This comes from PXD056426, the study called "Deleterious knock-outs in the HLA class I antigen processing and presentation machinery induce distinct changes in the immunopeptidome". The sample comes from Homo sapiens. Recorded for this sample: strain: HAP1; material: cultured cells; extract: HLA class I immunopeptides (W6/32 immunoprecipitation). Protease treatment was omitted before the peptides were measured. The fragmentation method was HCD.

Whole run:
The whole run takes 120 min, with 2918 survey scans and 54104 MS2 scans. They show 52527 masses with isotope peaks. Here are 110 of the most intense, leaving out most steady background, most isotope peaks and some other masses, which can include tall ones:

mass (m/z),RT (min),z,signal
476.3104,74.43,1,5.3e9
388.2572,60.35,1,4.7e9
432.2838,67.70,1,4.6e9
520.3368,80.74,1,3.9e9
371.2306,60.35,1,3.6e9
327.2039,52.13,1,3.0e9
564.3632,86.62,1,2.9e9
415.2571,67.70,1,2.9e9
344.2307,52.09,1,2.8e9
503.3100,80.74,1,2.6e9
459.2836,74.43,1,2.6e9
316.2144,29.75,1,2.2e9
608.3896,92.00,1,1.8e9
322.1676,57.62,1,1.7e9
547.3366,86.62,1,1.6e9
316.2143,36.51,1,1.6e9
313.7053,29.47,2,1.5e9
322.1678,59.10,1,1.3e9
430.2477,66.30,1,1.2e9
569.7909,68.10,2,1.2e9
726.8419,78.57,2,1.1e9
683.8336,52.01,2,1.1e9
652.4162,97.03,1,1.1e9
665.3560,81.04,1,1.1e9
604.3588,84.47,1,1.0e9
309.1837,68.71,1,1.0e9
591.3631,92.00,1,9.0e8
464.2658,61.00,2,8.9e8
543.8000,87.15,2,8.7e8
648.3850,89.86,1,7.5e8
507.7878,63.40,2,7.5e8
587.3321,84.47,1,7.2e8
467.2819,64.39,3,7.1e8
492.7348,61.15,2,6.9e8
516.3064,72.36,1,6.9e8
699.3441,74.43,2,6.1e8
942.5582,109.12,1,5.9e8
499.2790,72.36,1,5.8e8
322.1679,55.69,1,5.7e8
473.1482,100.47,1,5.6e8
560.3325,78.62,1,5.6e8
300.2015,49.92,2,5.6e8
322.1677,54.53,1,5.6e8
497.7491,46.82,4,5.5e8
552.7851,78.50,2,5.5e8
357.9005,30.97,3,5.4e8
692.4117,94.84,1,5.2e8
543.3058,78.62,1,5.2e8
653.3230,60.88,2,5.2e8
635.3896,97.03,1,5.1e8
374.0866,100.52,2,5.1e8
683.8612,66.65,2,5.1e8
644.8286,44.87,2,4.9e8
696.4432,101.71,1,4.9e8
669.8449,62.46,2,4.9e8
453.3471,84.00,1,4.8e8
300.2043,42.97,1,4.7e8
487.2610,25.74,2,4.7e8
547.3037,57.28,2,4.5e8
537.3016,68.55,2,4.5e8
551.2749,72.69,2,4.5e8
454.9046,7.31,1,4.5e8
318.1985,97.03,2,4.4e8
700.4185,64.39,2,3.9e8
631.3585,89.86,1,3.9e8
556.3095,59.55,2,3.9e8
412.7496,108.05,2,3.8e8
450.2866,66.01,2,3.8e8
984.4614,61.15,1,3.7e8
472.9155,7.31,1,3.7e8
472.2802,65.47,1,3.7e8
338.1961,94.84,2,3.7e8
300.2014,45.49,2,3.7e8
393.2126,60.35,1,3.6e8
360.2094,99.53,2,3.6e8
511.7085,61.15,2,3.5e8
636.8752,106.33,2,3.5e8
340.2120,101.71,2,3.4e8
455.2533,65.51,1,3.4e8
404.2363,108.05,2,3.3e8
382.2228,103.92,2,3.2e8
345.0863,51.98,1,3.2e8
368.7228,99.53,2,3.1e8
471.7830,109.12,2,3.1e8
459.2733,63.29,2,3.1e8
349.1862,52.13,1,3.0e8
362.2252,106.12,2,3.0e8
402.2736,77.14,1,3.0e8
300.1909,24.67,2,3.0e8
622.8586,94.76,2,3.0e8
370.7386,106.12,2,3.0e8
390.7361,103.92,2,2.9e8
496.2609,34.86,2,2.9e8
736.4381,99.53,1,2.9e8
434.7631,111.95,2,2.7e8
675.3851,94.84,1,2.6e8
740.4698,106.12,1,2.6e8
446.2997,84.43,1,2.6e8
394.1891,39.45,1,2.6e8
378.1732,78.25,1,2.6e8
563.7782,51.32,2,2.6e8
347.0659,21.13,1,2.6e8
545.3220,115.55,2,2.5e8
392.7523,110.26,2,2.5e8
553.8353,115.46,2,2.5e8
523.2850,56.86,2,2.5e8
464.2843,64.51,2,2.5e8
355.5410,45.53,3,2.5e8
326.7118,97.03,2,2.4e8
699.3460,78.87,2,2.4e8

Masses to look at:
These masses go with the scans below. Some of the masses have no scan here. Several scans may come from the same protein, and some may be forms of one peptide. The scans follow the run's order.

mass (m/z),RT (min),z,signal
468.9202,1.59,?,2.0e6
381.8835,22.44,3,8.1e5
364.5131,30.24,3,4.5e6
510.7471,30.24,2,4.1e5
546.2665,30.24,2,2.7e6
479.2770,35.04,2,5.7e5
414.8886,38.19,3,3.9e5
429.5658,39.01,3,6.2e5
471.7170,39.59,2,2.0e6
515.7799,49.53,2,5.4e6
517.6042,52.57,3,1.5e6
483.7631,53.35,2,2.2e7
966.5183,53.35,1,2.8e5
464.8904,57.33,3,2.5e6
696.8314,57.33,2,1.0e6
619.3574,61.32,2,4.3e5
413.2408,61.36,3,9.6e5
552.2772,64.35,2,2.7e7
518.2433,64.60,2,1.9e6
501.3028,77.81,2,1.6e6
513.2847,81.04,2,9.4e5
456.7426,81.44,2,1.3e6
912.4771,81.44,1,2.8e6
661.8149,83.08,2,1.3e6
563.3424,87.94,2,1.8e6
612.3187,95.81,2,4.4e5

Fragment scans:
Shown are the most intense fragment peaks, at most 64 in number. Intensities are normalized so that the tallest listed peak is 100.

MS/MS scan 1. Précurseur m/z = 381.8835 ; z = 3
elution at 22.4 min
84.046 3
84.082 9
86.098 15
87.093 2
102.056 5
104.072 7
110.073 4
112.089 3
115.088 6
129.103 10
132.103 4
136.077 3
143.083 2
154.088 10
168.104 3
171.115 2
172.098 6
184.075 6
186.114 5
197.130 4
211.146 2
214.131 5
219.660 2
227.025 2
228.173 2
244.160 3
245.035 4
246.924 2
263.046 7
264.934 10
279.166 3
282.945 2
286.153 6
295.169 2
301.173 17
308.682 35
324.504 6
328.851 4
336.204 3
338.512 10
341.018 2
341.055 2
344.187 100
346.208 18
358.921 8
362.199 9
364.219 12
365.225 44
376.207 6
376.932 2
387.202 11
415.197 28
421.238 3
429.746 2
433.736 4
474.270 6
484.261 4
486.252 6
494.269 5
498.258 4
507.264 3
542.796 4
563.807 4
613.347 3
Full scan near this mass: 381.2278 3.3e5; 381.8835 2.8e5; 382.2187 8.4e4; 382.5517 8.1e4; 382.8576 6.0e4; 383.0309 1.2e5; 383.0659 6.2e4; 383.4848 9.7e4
Proposed sequence: REEVRGREL (99%)
Protein: Lamin-B1 (LMNB1, P20700)
Assigned peaks: 365.225 y6++, 415.197 b3, 86.098 Imm-L/I, 387.202 a3, 286.153 b2, 474.270 y4, 376.207 precursor-NH3+++, 102.056 Imm-E, 494.269 y8++, 433.736 b7-NH3++, 498.258 b8-NH3++, 132.103 y1, 84.046 Imm-E-H2O, 613.347 y5-NH3, 421.238 y7-NH3++, 112.089 Imm-R-NH3, 429.746 y7++

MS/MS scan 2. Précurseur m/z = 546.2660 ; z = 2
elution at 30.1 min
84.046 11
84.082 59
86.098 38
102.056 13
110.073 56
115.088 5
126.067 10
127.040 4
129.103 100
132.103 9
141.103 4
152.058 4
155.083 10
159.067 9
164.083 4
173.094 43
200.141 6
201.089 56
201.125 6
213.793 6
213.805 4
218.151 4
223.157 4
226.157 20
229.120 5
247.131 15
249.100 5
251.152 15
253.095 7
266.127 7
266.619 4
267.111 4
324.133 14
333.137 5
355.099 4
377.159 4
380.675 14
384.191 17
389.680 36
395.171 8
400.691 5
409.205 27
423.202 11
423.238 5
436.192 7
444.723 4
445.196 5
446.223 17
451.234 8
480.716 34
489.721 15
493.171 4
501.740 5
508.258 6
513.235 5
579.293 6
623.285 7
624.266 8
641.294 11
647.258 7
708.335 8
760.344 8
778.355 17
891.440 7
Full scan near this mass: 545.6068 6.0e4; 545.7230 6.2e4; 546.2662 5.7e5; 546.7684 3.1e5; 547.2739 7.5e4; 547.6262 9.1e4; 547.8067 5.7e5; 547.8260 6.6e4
Proposed sequence: AELHQEHDL (99%)
Protein: CCR4-NOT transcription complex subunit 1 (CNOT1, A5YKK6)
Assigned peaks: 201.089 b2, 110.073 Imm-H, 173.094 a2, 86.098 Imm-L/I, 389.680 y6++, 480.716 b8++, 778.355 y6, 446.223 y7++, 384.191 y3, 251.152 int. LH, 247.131 y2, 380.675 y6-H2O++, 102.056 Imm-E, 84.046 Imm-E-H2O, 423.202 b7++, 641.294 y5, 132.103 y1, 760.344 y6-H2O, 708.335 b6, 395.171 int. HQE, 624.266 y5-NH3, 451.234 b4, 266.127 int. HQ, 623.285 y5-H2O, 891.440 y7, 253.095 int. HD, 508.258 int. ELHQ, 579.293 b5, 501.740 y8-H2O++, 249.100 int. EH-H2O, 423.238 a4, 229.120 y2-H2O, 513.235 y4, 377.159 int. HQE-H2O, 223.157 int. LH-CO, 267.111 int. EH

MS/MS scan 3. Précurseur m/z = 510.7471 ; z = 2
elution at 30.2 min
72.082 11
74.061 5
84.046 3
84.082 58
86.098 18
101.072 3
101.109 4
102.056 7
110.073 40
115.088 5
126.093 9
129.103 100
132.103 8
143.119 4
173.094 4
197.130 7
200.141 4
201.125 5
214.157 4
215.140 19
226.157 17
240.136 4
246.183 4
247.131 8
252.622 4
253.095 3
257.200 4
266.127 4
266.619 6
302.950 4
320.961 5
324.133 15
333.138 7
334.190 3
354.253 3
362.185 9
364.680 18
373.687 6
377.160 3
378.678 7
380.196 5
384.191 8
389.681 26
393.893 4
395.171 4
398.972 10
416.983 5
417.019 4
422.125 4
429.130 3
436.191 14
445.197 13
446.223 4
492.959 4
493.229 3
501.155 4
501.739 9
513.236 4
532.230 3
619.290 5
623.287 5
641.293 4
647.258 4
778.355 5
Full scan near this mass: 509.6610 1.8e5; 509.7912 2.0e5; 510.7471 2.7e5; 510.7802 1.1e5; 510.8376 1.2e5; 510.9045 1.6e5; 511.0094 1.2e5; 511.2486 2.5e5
Relative to scan 2, the neutral mass is about 71.04 Da lighter. Recurring here: that scan's y1, y2, y3, y4, y5, y6, y6++ and y7++. Moved by the same mass, divided by the ion's charge: scan 2's b4 to 380.196 (b3 here), b8++ to 445.197 (b7++ here).
Proposed sequence: ELHQEHDL (99%)
Protein: CCR4-NOT transcription complex subunit 1 (CNOT1, A5YKK6)
Assigned peaks: 110.073 Imm-H, 389.681 y6++, 215.140 a2, 86.098 Imm-L/I, 436.191 b7-H2O++, 445.197 b7++, 362.185 b3-H2O, 501.739 precursor-H2O++, 384.191 y3, 132.103 y1, 247.131 y2, 378.678 b6-H2O++, 102.056 a1, 380.196 b3, 778.355 y6, 623.287 y5-H2O, 619.290 b5-H2O, 395.171 int. HQE, 641.293 y5, 513.236 y4, 446.223 y7++, 84.046 Imm-E-H2O, 532.230 int. HQEH, 377.160 int. HQE-H2O, 101.072 Imm-Q

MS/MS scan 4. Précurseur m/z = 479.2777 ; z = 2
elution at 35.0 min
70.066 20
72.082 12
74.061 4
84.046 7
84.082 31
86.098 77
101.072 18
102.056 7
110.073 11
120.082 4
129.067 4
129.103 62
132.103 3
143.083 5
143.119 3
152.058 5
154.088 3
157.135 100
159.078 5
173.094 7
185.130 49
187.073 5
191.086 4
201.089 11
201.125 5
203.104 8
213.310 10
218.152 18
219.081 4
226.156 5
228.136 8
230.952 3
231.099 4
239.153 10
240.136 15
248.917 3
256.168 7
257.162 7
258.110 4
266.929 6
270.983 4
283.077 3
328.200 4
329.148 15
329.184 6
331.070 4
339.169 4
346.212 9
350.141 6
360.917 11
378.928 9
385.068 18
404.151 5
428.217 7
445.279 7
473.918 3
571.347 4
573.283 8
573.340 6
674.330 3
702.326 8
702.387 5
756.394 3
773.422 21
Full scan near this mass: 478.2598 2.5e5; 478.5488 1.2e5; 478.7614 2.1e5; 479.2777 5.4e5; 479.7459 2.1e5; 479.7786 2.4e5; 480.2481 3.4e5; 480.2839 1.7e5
Proposed sequence: ALAEQVQKA (95%)
Protein: Uncharacterized protein C1orf50 (C1orf50, Q9BV19)
Assigned peaks: 157.135 a2, 86.098 Imm-L/I, 185.130 b2, 84.082 Imm-K-NH3, 773.422 y7, 101.072 Imm-Q, 218.152 y2, 329.148 int. AEQ, 72.082 Imm-V, 201.089 int. AE, 346.212 y3, 228.136 int. QV, 257.162 int. QK, 173.094 int. AE-CO, 256.168 b3, 84.046 Imm-E-H2O, 428.217 int. AEQV, 445.279 y4, 102.056 Imm-E, 329.184 y3-NH3, 573.340 y5, 702.387 y6, 201.125 y2-NH3, 328.200 y3-H2O, 258.110 int. EQ, 756.394 y7-NH3

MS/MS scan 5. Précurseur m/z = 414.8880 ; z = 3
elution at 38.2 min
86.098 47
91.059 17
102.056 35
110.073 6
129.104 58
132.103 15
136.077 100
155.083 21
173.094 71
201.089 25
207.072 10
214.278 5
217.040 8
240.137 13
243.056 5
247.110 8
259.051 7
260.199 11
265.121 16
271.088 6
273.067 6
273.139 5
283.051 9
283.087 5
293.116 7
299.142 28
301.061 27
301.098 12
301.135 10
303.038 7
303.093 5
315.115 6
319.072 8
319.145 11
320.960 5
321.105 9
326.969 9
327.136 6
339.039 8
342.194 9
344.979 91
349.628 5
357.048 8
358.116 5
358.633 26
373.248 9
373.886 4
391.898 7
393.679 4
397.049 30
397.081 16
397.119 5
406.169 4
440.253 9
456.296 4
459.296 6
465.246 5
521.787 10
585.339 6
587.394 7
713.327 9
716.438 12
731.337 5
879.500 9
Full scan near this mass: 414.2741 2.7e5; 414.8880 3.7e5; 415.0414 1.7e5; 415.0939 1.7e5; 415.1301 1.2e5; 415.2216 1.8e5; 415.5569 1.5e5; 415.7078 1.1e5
Proposed sequence: AEYYEKAQKI (99%)
Protein: Interferon-induced protein with tetratricopeptide repeats 5 (IFIT5, Q13325)
Assigned peaks: 136.077 Imm-Y, 173.094 a2, 86.098 Imm-L/I, 102.056 Imm-E, 201.089 b2, 132.103 y1, 716.438 y6, 260.199 y2, 521.787 y8++, 440.253 y7++, 879.500 y7, 587.394 y5, 459.296 y4, 456.296 int. KAQK

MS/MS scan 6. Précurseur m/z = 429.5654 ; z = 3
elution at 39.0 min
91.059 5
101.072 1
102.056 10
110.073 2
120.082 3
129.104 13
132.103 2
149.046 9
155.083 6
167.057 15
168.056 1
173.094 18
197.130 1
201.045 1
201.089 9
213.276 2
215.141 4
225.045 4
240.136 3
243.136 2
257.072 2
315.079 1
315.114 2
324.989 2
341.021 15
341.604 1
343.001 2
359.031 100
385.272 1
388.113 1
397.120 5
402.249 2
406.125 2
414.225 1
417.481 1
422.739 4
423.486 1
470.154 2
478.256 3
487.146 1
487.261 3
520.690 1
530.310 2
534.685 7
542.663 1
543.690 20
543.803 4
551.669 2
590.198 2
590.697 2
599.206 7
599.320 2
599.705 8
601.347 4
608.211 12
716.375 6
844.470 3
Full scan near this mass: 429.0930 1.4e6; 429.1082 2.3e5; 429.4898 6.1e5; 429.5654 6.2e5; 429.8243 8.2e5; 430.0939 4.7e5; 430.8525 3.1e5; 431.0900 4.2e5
Proposed sequence: AELEKDAQNRL (99%)
Protein: Transcriptional regulator QRICH1 (QRICH1, Q2TAL8)
Assigned peaks: 173.094 a2, 102.056 Imm-E, 201.089 b2, 716.375 y6, 601.347 y5, 422.739 y7++, 543.803 y9++, 487.261 y8++, 478.256 y8-H2O++, 844.470 y7, 402.249 y3, 599.320 y10-H2O++, 132.103 y1, 530.310 y4, 101.072 Imm-Q, 414.225 y7-NH3++

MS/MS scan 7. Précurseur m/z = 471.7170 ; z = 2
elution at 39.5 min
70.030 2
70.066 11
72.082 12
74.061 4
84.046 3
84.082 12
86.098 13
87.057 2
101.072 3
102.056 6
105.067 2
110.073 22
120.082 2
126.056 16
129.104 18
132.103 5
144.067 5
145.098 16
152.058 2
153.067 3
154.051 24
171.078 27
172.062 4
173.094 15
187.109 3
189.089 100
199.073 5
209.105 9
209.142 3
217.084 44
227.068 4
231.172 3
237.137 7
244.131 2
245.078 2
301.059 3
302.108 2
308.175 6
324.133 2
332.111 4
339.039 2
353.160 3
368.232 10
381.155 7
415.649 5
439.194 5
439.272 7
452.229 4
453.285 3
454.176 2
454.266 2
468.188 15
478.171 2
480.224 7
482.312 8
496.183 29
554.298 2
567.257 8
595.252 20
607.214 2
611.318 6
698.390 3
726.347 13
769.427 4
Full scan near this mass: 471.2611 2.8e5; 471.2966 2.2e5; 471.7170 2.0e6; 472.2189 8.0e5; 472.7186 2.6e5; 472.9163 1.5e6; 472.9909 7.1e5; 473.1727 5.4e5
Proposed sequence: SEDGDAHVL (99%)
Protein: Proline-, glutamic acid- and leucine-rich protein 1 (PELP1, Q8IZL8)
Assigned peaks: 189.089 a2, 217.084 b2, 110.073 Imm-H, 726.347 y7, 86.098 Imm-L/I, 72.082 Imm-V, 368.232 y3, 209.105 int. AH, 237.137 int. HV, 381.155 int. GDAH, 439.272 y4, 102.056 Imm-E, 308.175 int. AHV, 611.318 y6, 132.103 y1, 199.073 b2-H2O, 332.111 b3, 227.068 int. ED-H2O, 84.046 Imm-E-H2O, 209.142 int. HV-CO, 231.172 y2, 324.133 int. DAH, 245.078 int. ED, 554.298 y5

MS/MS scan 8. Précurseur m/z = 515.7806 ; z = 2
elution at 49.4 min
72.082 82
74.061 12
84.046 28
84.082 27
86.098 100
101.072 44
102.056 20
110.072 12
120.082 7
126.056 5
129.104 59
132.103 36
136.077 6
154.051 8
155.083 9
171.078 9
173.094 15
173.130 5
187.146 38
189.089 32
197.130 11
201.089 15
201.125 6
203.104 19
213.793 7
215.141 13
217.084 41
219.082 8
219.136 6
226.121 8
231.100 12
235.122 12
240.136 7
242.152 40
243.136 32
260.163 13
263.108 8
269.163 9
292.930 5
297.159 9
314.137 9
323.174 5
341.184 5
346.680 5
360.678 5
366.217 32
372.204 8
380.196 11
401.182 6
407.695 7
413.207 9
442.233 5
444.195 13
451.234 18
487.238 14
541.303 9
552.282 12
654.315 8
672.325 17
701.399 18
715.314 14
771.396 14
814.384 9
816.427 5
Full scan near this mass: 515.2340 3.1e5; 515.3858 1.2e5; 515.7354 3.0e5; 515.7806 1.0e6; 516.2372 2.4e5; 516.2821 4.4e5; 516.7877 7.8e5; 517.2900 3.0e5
Proposed sequence: TEKPDTVQL (90%)
Assigned peaks: 86.098 Imm-L/I, 72.082 Imm-V, 101.072 Imm-Q, 242.152 y2-H2O, 132.103 y1, 243.136 y2-NH3, 84.046 Imm-E-H2O, 84.082 Imm-K-NH3, 102.056 Imm-E, 203.104 a2, 672.325 b6, 771.396 b7, 260.163 y2, 74.061 a1, 231.100 b2, 314.137 int. PDT, 413.207 int. PDTV, 654.315 b6-H2O, 442.233 int. KPDT, 341.184 b3-H2O

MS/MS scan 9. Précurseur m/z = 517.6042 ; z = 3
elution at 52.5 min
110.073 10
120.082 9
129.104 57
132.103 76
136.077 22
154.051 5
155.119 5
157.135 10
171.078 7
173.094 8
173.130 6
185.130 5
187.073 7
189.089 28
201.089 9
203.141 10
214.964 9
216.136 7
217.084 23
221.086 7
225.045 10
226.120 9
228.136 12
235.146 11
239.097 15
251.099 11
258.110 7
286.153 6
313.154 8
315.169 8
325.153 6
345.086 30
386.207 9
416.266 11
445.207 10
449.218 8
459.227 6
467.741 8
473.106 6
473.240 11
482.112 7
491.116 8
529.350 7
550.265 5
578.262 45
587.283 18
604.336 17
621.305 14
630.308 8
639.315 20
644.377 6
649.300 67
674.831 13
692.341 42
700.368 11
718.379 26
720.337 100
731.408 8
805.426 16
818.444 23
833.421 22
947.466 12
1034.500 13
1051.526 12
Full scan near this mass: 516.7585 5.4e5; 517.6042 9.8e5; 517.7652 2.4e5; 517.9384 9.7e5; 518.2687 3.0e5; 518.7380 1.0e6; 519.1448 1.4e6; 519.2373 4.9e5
Proposed sequence: REYEAALNSKDAAL (99%)
Protein: Lamin-B1 (LMNB1, P20700)
Assigned peaks: 720.337 b6, 132.103 y1, 649.300 b5, 578.262 b4, 692.341 a6, 718.379 y7, 833.421 b7, 136.077 Imm-Y, 639.315 b11++, 604.336 y6, 805.426 a7, 621.305 a5, 674.831 b12++, 1034.500 b9, 228.136 int. LN, 947.466 b8, 700.368 y7-H2O, 203.141 y2, 445.207 int. NSKD, 386.207 int. ALNS, 201.089 int. EA, 173.094 int. EA-CO, 630.308 b11-H2O++, 449.218 b3, 315.169 int. LNS, 187.073 int. DA, 258.110 int. DAA, 216.136 int. SK, 286.153 b2, 325.153 b5++, 185.130 y2-H2O, 550.265 a4

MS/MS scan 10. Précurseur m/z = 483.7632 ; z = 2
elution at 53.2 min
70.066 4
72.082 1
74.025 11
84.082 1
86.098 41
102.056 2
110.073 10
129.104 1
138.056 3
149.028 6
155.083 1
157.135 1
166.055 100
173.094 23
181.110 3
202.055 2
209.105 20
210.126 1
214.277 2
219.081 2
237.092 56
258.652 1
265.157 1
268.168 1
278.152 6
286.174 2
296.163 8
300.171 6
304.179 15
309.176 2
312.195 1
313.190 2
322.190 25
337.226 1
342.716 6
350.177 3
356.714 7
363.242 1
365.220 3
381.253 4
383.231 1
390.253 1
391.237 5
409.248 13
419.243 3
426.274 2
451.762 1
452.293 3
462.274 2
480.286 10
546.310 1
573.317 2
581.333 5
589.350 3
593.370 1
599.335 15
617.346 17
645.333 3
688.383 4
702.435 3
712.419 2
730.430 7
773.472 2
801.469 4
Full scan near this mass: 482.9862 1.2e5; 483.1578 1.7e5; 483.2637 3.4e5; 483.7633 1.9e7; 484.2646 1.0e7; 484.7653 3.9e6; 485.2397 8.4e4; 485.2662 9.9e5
Proposed sequence: HAIPPTLAM(ox) (98%)
Protein: CCR4-NOT transcription complex subunit 1 (CNOT1, A5YKK6)
Assigned peaks: 166.055 y1, 237.092 y2, 86.098 Imm-L/I, 322.190 b3, 173.094 y2-CH4SO, 209.105 b2, 617.346 b6, 599.335 b6-H2O, 304.179 b3-H2O, 409.248 int. IPPT, 110.073 Imm-H, 480.286 int. PPTLA, 296.163 int. PPT, 730.430 b7, 356.714 b7-H2O++, 300.171 b6-H2O++, 278.152 int. PPT-H2O, 581.333 y6-CH4SO, 70.066 Imm-P, 801.469 b8, 702.435 a7, 419.243 b4, 645.333 y6, 589.350 a6, 181.110 a2, 350.177 y3, 286.174 y3-CH4SO, 219.081 y2-H2O, 712.419 b7-H2O, 773.472 a8, 309.176 b6++, 102.056 y1-CH4SO, 451.762 precursor-CH4SO++, 383.231 int. PTLA, 210.126 b4++, 258.652 b5++, 312.195 int. PTL

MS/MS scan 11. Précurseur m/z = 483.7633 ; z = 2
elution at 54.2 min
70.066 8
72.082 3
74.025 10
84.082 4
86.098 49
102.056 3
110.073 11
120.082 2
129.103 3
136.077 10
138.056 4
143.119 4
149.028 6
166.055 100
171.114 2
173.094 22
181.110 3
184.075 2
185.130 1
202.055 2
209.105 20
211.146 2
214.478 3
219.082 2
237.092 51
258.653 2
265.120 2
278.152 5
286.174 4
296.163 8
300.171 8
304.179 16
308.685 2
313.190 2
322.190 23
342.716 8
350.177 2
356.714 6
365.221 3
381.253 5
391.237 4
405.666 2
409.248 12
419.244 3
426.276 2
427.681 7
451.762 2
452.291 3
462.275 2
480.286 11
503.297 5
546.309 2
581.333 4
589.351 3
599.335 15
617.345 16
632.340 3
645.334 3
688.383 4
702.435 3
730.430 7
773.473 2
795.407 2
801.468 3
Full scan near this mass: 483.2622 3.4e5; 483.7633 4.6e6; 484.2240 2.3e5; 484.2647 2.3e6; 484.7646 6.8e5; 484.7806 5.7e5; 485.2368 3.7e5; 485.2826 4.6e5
Same precursor as scan 10. Recurring here: scan 10's b5++, b6, b7, b8, y1, y2, y3 and y6.
Proposed sequence: HAIPPTLAM(ox) (95%)
Protein: CCR4-NOT transcription complex subunit 1 (CNOT1, A5YKK6)
Assigned peaks: 166.055 y1, 237.092 y2, 86.098 Imm-L/I, 322.190 b3, 173.094 y2-CH4SO, 209.105 b2, 617.345 b6, 304.179 b3-H2O, 599.335 b6-H2O, 409.248 int. IPPT, 480.286 int. PPTLA, 110.073 Imm-H, 70.066 Imm-P, 300.171 b6-H2O++, 296.163 int. PPT, 730.430 b7, 356.714 b7-H2O++, 278.152 int. PPT-H2O, 286.174 y3-CH4SO, 581.333 y6-CH4SO, 702.435 a7, 419.244 b4, 801.468 b8, 102.056 y1-CH4SO, 181.110 a2, 589.351 a6, 645.334 y6, 350.177 y3, 258.653 b5++, 451.762 precursor-CH4SO++, 211.146 int. IP, 219.082 y2-H2O, 773.473 a8, 185.130 int. AI

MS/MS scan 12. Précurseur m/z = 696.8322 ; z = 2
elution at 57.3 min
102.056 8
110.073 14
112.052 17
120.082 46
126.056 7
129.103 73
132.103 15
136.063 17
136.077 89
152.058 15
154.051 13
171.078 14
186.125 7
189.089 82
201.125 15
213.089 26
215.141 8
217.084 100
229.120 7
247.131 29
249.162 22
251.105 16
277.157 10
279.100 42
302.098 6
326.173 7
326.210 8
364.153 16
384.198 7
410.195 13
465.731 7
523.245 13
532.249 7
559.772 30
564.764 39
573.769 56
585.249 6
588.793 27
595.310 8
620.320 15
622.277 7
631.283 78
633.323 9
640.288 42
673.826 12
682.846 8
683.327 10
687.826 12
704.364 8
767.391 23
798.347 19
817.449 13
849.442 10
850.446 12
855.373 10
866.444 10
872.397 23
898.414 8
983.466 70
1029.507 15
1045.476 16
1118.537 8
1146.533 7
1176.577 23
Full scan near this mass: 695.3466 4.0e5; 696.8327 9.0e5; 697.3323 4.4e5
Proposed sequence: SEFYRDGKYDL (99%)
Protein: Gamma-enolase (ENO2, P09104)
Assigned peaks: 217.084 b2, 136.077 Imm-Y, 189.089 a2, 631.283 b10++, 983.466 b8, 573.769 b9++, 120.082 Imm-F, 279.100 int. YD, 564.764 b9-H2O++, 247.131 y2, 588.793 y9++, 1176.577 y9, 798.347 b6, 364.153 b3, 251.105 int. YD-CO, 1029.507 y8, 132.103 y1, 410.195 y3, 687.826 precursor-H2O++, 866.444 y7, 683.327 b5, 855.373 b7, 102.056 Imm-E, 1118.537 a9, 595.310 y5, 1146.533 b9, 186.125 int. GK, 622.277 b10-H2O++, 229.120 y2-H2O

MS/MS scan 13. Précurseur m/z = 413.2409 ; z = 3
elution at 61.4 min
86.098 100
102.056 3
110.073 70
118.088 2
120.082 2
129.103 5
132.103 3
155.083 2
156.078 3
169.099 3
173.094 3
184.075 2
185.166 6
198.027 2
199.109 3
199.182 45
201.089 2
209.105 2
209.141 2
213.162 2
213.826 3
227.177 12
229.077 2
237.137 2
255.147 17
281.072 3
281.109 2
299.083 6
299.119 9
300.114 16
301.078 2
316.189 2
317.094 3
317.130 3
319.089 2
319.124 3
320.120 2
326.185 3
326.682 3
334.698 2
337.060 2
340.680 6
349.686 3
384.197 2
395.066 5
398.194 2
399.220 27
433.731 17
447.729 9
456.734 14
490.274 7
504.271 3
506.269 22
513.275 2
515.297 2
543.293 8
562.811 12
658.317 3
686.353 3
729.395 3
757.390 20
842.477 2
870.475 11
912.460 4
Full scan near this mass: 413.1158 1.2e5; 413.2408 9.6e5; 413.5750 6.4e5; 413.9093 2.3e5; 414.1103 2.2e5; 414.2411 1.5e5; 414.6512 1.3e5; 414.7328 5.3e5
Proposed sequence: LLVDERSVAHV (99%)
Protein: CCR4-NOT transcription complex subunit 1 (CNOT1, A5YKK6)
Assigned peaks: 86.098 Imm-L/I, 110.073 Imm-H, 199.182 a2, 399.220 y7++, 506.269 y9++, 255.147 y2, 456.734 y8++, 562.811 y10++, 227.177 b2, 447.729 y8-H2O++, 185.166 int. LV-CO, 912.460 y8, 102.056 Imm-E, 326.185 y3, 118.088 y1, 237.137 y2-H2O, 209.105 int. AH, 334.698 y6++, 213.162 int. LV

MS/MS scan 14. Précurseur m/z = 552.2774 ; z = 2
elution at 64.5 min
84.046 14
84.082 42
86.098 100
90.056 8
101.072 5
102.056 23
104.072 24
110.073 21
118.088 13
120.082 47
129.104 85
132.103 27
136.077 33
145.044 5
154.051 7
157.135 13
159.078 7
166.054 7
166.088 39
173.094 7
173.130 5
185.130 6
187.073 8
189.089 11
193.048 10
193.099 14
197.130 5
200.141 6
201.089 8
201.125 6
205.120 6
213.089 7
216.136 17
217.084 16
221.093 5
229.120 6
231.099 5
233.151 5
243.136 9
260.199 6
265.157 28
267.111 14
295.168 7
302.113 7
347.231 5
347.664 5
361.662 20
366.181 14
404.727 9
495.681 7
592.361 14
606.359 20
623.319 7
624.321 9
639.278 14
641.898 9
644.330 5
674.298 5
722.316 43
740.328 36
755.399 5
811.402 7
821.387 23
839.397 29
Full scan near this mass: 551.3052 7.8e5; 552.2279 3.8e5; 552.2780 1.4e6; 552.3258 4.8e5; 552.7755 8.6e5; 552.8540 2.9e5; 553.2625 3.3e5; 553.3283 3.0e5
Proposed sequence: HEVSGETVVF (99%)
Protein: Proteasome adapter and scaffold protein ECM29 (ECPAS, Q5VYK3)
Assigned peaks: 120.082 Imm-F, 722.316 b7-H2O, 166.088 y1, 740.328 b7, 839.397 b8, 265.157 y2, 102.056 Imm-E, 821.387 b8-H2O, 110.073 Imm-H, 361.662 b7-H2O++, 84.046 Imm-E-H2O, 366.181 b3, 267.111 b2, 639.278 b6, 811.402 a8

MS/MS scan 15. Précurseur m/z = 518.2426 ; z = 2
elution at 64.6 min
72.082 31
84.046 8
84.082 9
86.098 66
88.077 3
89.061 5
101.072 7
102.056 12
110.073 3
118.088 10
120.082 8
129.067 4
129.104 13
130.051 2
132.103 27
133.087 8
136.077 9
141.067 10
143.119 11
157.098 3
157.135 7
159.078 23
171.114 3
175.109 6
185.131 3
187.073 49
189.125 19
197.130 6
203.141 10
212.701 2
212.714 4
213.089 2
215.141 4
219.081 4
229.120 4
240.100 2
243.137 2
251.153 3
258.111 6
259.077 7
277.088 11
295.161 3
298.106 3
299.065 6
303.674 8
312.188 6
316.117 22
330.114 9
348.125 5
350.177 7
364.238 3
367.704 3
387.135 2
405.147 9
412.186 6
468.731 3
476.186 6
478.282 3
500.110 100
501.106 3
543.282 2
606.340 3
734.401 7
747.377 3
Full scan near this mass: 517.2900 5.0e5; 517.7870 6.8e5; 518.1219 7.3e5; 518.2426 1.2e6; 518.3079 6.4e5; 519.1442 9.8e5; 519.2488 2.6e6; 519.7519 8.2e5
Proposed sequence: GEEIGAEM(ox)AL (99%)
Protein: 26S proteasome non-ATPase regulatory subunit 2 (PSMD2, Q13200)
Assigned peaks: 86.098 Imm-L/I, 187.073 b2, 132.103 y1, 159.078 a2, 316.117 b3, 102.056 Imm-E, 203.141 y2, 405.147 int. GAEM(ox), 330.114 int. AEM(ox)-H2O, 84.046 Imm-E-H2O, 350.177 y3, 258.111 int. GAE, 348.125 int. AEM(ox), 185.131 y2-H2O, 298.106 b3-H2O, 240.100 int. GAE-H2O, 543.282 y6-CH4SO

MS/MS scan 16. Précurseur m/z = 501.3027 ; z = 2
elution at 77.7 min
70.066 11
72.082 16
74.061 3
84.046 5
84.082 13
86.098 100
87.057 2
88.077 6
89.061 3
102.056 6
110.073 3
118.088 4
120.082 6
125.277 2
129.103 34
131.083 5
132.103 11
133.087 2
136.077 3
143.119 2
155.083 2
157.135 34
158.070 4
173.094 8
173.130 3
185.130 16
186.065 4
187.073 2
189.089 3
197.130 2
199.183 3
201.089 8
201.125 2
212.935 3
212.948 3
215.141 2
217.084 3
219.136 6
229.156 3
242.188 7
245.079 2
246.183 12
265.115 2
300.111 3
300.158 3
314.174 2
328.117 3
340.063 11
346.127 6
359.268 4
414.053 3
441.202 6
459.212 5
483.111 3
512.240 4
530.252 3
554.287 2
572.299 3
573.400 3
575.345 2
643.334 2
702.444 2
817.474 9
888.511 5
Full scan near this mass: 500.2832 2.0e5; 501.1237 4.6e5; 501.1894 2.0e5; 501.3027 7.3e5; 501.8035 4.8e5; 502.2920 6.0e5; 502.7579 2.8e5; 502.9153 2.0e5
Proposed sequence: LADETLLKV (99%)
Protein: Lamin-B1 (LMNB1, P20700)
Assigned peaks: 86.098 Imm-L/I, 157.135 a2, 185.130 b2, 72.082 Imm-V, 84.082 Imm-K-NH3, 246.183 y2, 817.474 y7, 242.188 int. LK, 102.056 Imm-E, 346.127 int. DET, 888.511 y8, 84.046 Imm-E-H2O, 459.212 int. DETL, 359.268 y3, 118.088 y1, 512.240 b5-H2O, 217.084 int. DE-CO, 328.117 int. DET-H2O, 573.400 y5, 300.158 b3, 530.252 b5, 74.061 Imm-T, 229.156 y2-NH3, 215.141 int. TL, 245.079 int. DE, 643.334 b6, 702.444 y6, 187.073 int. AD, 197.130 int. TL-H2O

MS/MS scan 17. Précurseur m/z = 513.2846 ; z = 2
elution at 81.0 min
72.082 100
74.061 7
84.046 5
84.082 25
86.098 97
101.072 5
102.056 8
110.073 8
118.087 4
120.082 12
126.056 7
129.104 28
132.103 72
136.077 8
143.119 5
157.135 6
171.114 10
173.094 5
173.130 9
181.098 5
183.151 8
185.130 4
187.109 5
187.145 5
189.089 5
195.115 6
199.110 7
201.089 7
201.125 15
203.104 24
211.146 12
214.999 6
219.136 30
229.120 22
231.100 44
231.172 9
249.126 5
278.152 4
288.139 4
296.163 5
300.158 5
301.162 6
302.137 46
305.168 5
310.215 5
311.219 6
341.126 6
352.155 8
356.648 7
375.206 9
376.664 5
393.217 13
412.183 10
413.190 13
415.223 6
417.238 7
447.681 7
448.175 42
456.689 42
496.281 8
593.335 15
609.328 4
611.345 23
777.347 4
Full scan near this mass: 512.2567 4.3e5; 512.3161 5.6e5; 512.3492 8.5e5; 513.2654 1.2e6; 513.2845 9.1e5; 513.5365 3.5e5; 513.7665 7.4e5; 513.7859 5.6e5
Proposed sequence: TEALPPPTSL (99%)
Protein: Procollagen galactosyltransferase 2 (COLGALT2, Q8IYK4)
Assigned peaks: 86.098 Imm-L/I, 132.103 y1, 302.137 b3, 231.100 b2, 219.136 y2, 203.104 a2, 611.345 y6, 201.125 y2-H2O, 593.335 y6-H2O, 393.217 int. PPPT, 211.146 int. LP, 171.114 int. PT-CO, 102.056 Imm-E, 496.281 y5-H2O, 183.151 int. LP-CO, 417.238 y4, 201.089 int. EA, 74.061 a1, 199.110 int. PT, 195.115 int. PP, 157.135 int. AL-CO, 415.223 b4, 84.046 Imm-E-H2O, 181.098 int. PT-H2O, 189.089 int. TS, 296.163 int. PPT, 173.094 int. EA-CO, 185.130 int. AL, 278.152 int. PPT-H2O, 609.328 b6

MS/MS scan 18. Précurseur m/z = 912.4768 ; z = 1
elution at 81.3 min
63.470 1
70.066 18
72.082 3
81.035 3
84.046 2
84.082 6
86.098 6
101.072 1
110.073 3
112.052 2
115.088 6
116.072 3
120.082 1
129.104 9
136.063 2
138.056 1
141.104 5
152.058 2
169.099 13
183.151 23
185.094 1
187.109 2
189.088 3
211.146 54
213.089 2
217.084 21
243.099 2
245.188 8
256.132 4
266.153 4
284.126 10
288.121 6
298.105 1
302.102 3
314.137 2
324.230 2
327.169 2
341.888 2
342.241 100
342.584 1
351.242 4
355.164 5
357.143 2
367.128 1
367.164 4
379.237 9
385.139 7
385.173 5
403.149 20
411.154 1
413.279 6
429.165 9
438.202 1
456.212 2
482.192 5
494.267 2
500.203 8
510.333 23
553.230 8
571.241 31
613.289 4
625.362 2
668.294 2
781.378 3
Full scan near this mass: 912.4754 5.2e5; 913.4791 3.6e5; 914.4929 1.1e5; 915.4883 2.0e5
Proposed sequence: SEADPAPLL (99%)
Protein: RING finger protein 215 (RNF215, Q9Y6U7)
Assigned peaks: 342.241 y3, 211.146 int. PL, 571.241 b6, 510.333 y5, 183.151 int. PL-CO, 217.084 b2, 403.149 b4, 70.066 Imm-P, 169.099 int. PA, 284.126 int. ADP, 379.237 int. PAPL, 500.203 b5, 553.230 b6-H2O, 245.188 y2, 385.139 b4-H2O, 413.279 y4, 288.121 b3, 86.098 Imm-L/I, 355.164 int. ADPA, 141.104 int. PA-CO, 482.192 b5-H2O, 266.153 int. PAP, 189.088 a2, 781.378 b8, 213.089 int. DP, 324.230 y3-H2O, 668.294 b7, 84.046 Imm-E-H2O, 625.362 y6, 185.094 int. DP-CO

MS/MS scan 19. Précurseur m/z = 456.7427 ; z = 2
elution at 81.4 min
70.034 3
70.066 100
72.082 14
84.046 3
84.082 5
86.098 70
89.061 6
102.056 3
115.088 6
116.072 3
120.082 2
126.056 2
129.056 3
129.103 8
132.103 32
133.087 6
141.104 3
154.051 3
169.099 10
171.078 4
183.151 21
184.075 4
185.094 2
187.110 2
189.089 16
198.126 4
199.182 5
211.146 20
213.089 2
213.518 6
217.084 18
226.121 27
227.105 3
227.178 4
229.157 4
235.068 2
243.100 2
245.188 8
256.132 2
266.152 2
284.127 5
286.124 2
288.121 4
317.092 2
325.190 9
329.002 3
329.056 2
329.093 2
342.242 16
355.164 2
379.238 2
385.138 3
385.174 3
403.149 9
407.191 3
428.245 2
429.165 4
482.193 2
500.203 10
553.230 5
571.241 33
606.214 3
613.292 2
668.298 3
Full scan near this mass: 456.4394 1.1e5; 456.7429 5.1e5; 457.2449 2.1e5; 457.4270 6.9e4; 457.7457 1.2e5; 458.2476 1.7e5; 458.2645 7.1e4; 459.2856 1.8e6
The same neutral mass as scan 18, in a different charge state and at about the same time. Recurring here: scan 18's b2, b3, b4, b5, b6, b7, y2 and y3.
Proposed sequence: SEADPAPLL (99%)
Protein: RING finger protein 215 (RNF215, Q9Y6U7)
Assigned peaks: 70.066 Imm-P, 86.098 Imm-L/I, 571.241 b6, 132.103 y1, 183.151 int. PL-CO, 211.146 int. PL, 217.084 b2, 342.242 y3, 189.089 a2, 500.203 b5, 169.099 int. PA, 403.149 b4, 245.188 y2, 284.127 int. ADP, 553.230 b6-H2O, 288.121 b3, 227.178 y2-H2O, 385.138 b4-H2O, 84.046 Imm-E-H2O, 102.056 Imm-E, 668.298 b7, 141.104 int. PA-CO, 355.164 int. ADPA, 266.152 int. PAP, 379.238 int. PAPL, 213.089 int. DP, 185.094 int. DP-CO, 482.193 b5-H2O

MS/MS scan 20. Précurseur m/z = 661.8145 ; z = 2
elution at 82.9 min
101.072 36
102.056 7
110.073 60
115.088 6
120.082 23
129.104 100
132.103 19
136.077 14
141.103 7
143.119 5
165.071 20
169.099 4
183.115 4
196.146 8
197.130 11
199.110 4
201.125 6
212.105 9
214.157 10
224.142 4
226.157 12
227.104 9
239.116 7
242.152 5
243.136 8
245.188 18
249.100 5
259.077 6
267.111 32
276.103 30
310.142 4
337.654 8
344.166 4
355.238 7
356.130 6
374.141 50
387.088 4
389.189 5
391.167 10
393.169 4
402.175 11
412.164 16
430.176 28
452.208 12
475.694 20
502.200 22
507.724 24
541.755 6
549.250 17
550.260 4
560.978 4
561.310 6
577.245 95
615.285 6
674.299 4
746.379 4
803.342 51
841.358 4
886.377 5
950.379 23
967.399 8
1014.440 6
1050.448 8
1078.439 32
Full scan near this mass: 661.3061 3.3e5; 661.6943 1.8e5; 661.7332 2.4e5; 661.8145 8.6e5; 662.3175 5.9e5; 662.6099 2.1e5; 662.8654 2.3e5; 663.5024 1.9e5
Proposed sequence: HEYFPEM(ox)QIL (99%)
Protein: 3-hydroxy-3-methylglutaryl-coenzyme A reductase (HMGCR, P04035)
Assigned peaks: 577.245 b4, 110.073 Imm-H, 803.342 b6, 374.141 int. PEM(ox), 101.072 Imm-Q, 1078.439 b8, 267.111 b2, 276.103 int. M(ox)Q, 430.176 b3, 120.082 Imm-F, 950.379 b7, 502.200 int. PEM(ox)Q, 475.694 b7++, 132.103 y1, 245.188 y2, 549.250 a4, 412.164 b3-H2O, 136.077 Imm-Y, 402.175 b6++, 214.157 int. QI-CO, 227.104 int. PE, 337.654 b5++, 1050.448 a8, 102.056 Imm-E, 355.238 y3-H2O, 239.116 a2, 1014.440 b8-CH4SO, 615.285 int. PEM(ox)QI, 356.130 int. PEM(ox)-H2O, 389.189 int. M(ox)QI, 242.152 int. QI, 886.377 b7-CH4SO, 249.100 b2-H2O, 550.260 a4 isotope, 199.110 int. PE-CO, 674.299 b5, 393.169 b6-H2O++, 746.379 y6

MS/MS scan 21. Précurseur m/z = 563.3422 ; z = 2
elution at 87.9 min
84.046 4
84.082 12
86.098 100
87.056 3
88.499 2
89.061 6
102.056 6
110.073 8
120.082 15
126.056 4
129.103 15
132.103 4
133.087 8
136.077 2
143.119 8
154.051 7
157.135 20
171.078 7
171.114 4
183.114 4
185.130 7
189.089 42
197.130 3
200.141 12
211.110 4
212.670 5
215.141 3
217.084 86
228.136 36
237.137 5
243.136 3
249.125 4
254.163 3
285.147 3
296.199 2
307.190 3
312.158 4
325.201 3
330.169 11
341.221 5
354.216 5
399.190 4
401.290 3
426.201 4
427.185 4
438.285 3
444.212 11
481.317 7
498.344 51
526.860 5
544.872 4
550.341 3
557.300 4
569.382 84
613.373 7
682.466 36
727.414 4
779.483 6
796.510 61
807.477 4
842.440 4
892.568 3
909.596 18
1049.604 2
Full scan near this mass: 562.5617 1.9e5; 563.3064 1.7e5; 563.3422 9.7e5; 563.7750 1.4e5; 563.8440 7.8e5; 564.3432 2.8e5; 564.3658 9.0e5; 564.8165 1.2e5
Proposed sequence: SEINIAPRIL (99%)
Protein: CCR4-NOT transcription complex subunit 1 (CNOT1, A5YKK6)
Assigned peaks: 86.098 Imm-L/I, 217.084 b2, 569.382 y5, 796.510 y7, 498.344 y4, 189.089 a2, 228.136 int. IN, 682.466 y6, 157.135 int. IA-CO, 909.596 y8, 200.141 int. IN-CO, 330.169 b3, 444.212 b4, 185.130 int. IA, 481.317 y4-NH3, 102.056 Imm-E, 779.483 y7-NH3, 341.221 int. INI, 84.046 Imm-E-H2O, 557.300 b5, 312.158 b3-H2O, 132.103 y1, 426.201 b4-H2O, 427.185 b4-NH3, 401.290 y3, 87.056 Imm-N, 325.201 int. APR, 254.163 int. PR, 892.568 y8-NH3, 438.285 int. IAPR, 215.141 int. EI-CO, 243.136 int. EI

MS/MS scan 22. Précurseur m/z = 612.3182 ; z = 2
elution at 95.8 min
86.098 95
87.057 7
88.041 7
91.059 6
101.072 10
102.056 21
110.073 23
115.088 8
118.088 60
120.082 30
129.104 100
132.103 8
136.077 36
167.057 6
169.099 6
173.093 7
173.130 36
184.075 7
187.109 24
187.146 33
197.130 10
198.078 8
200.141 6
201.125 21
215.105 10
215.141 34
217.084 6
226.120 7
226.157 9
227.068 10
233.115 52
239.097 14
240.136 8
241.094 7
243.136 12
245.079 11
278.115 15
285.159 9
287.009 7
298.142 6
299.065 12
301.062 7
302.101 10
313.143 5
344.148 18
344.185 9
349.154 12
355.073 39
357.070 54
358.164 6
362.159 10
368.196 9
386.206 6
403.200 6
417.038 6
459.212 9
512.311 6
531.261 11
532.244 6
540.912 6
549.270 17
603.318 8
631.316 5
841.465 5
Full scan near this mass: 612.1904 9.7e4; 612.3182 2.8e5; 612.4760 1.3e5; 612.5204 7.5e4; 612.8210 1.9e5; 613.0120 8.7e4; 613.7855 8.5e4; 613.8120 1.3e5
Proposed sequence: SLYNAVTIEDV (99%)
Protein: Phosphoserine aminotransferase (PSAT1, Q9Y617)
Assigned peaks: 86.098 Imm-L/I, 118.088 y1, 233.115 y2, 136.077 Imm-Y, 173.130 a2, 201.125 b2, 102.056 Imm-E, 344.148 y3-H2O, 549.270 b5, 349.154 int. YNA, 531.261 b5-H2O, 362.159 y3, 215.105 y2-H2O, 459.212 int. TIED, 344.185 int. TIE, 285.159 int. NAV, 87.057 Imm-N, 88.041 Imm-D, 532.244 b5-NH3, 386.206 int. NAVT, 358.164 int. IED, 631.316 b6-NH3

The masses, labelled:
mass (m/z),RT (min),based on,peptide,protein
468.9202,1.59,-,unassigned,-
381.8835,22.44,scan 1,REEVRGREL,LMNB1
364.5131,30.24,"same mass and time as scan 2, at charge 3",AELHQEHDL,CNOT1
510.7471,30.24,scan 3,ELHQEHDL,CNOT1
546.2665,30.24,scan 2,AELHQEHDL,CNOT1
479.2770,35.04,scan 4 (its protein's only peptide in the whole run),ALAEQVQKA,C1orf50 (rests on one peptide)
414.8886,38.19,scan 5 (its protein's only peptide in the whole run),AEYYEKAQKI,IFIT5 (rests on one peptide)
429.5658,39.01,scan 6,AELEKDAQNRL,QRICH1
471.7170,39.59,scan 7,SEDGDAHVL,PELP1
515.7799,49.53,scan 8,TEKPDTVQL,-
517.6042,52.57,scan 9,REYEAALNSKDAAL,LMNB1
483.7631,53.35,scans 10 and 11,HAIPPTLAM(ox),CNOT1
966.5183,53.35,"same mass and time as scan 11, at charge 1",HAIPPTLAM(ox),CNOT1
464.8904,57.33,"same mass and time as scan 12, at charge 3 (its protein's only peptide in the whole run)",SEFYRDGKYDL,ENO2 (rests on one peptide)
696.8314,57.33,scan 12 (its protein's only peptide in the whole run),SEFYRDGKYDL,ENO2 (rests on one peptide)
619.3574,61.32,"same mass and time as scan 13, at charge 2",LLVDERSVAHV,CNOT1
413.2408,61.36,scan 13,LLVDERSVAHV,CNOT1
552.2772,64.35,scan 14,HEVSGETVVF,ECPAS
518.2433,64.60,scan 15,GEEIGAEM(ox)AL,PSMD2
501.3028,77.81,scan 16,LADETLLKV,LMNB1
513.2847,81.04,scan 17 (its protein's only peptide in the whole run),TEALPPPTSL,COLGALT2 (rests on one peptide)
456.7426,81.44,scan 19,SEADPAPLL,RNF215
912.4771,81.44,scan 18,SEADPAPLL,RNF215
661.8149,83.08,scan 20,HEYFPEM(ox)QIL,HMGCR
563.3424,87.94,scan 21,SEINIAPRIL,CNOT1
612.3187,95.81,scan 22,SLYNAVTIEDV,PSAT1

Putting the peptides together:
- Scans 1, 9 and 16: 3 peptides of Lamin-B1 (LMNB1, P20700). These scans cover residues 67-75, 136-149 and 184-192 of its 586 residues.
- Scans 2, 3, 10, 11, 13 and 21: 5 peptides of CCR4-NOT transcription complex subunit 1 (CNOT1, A5YKK6). These scans cover residues 1267-1275, 1624-1632, 1769-1779 and 2156-2165 of its 2376 residues.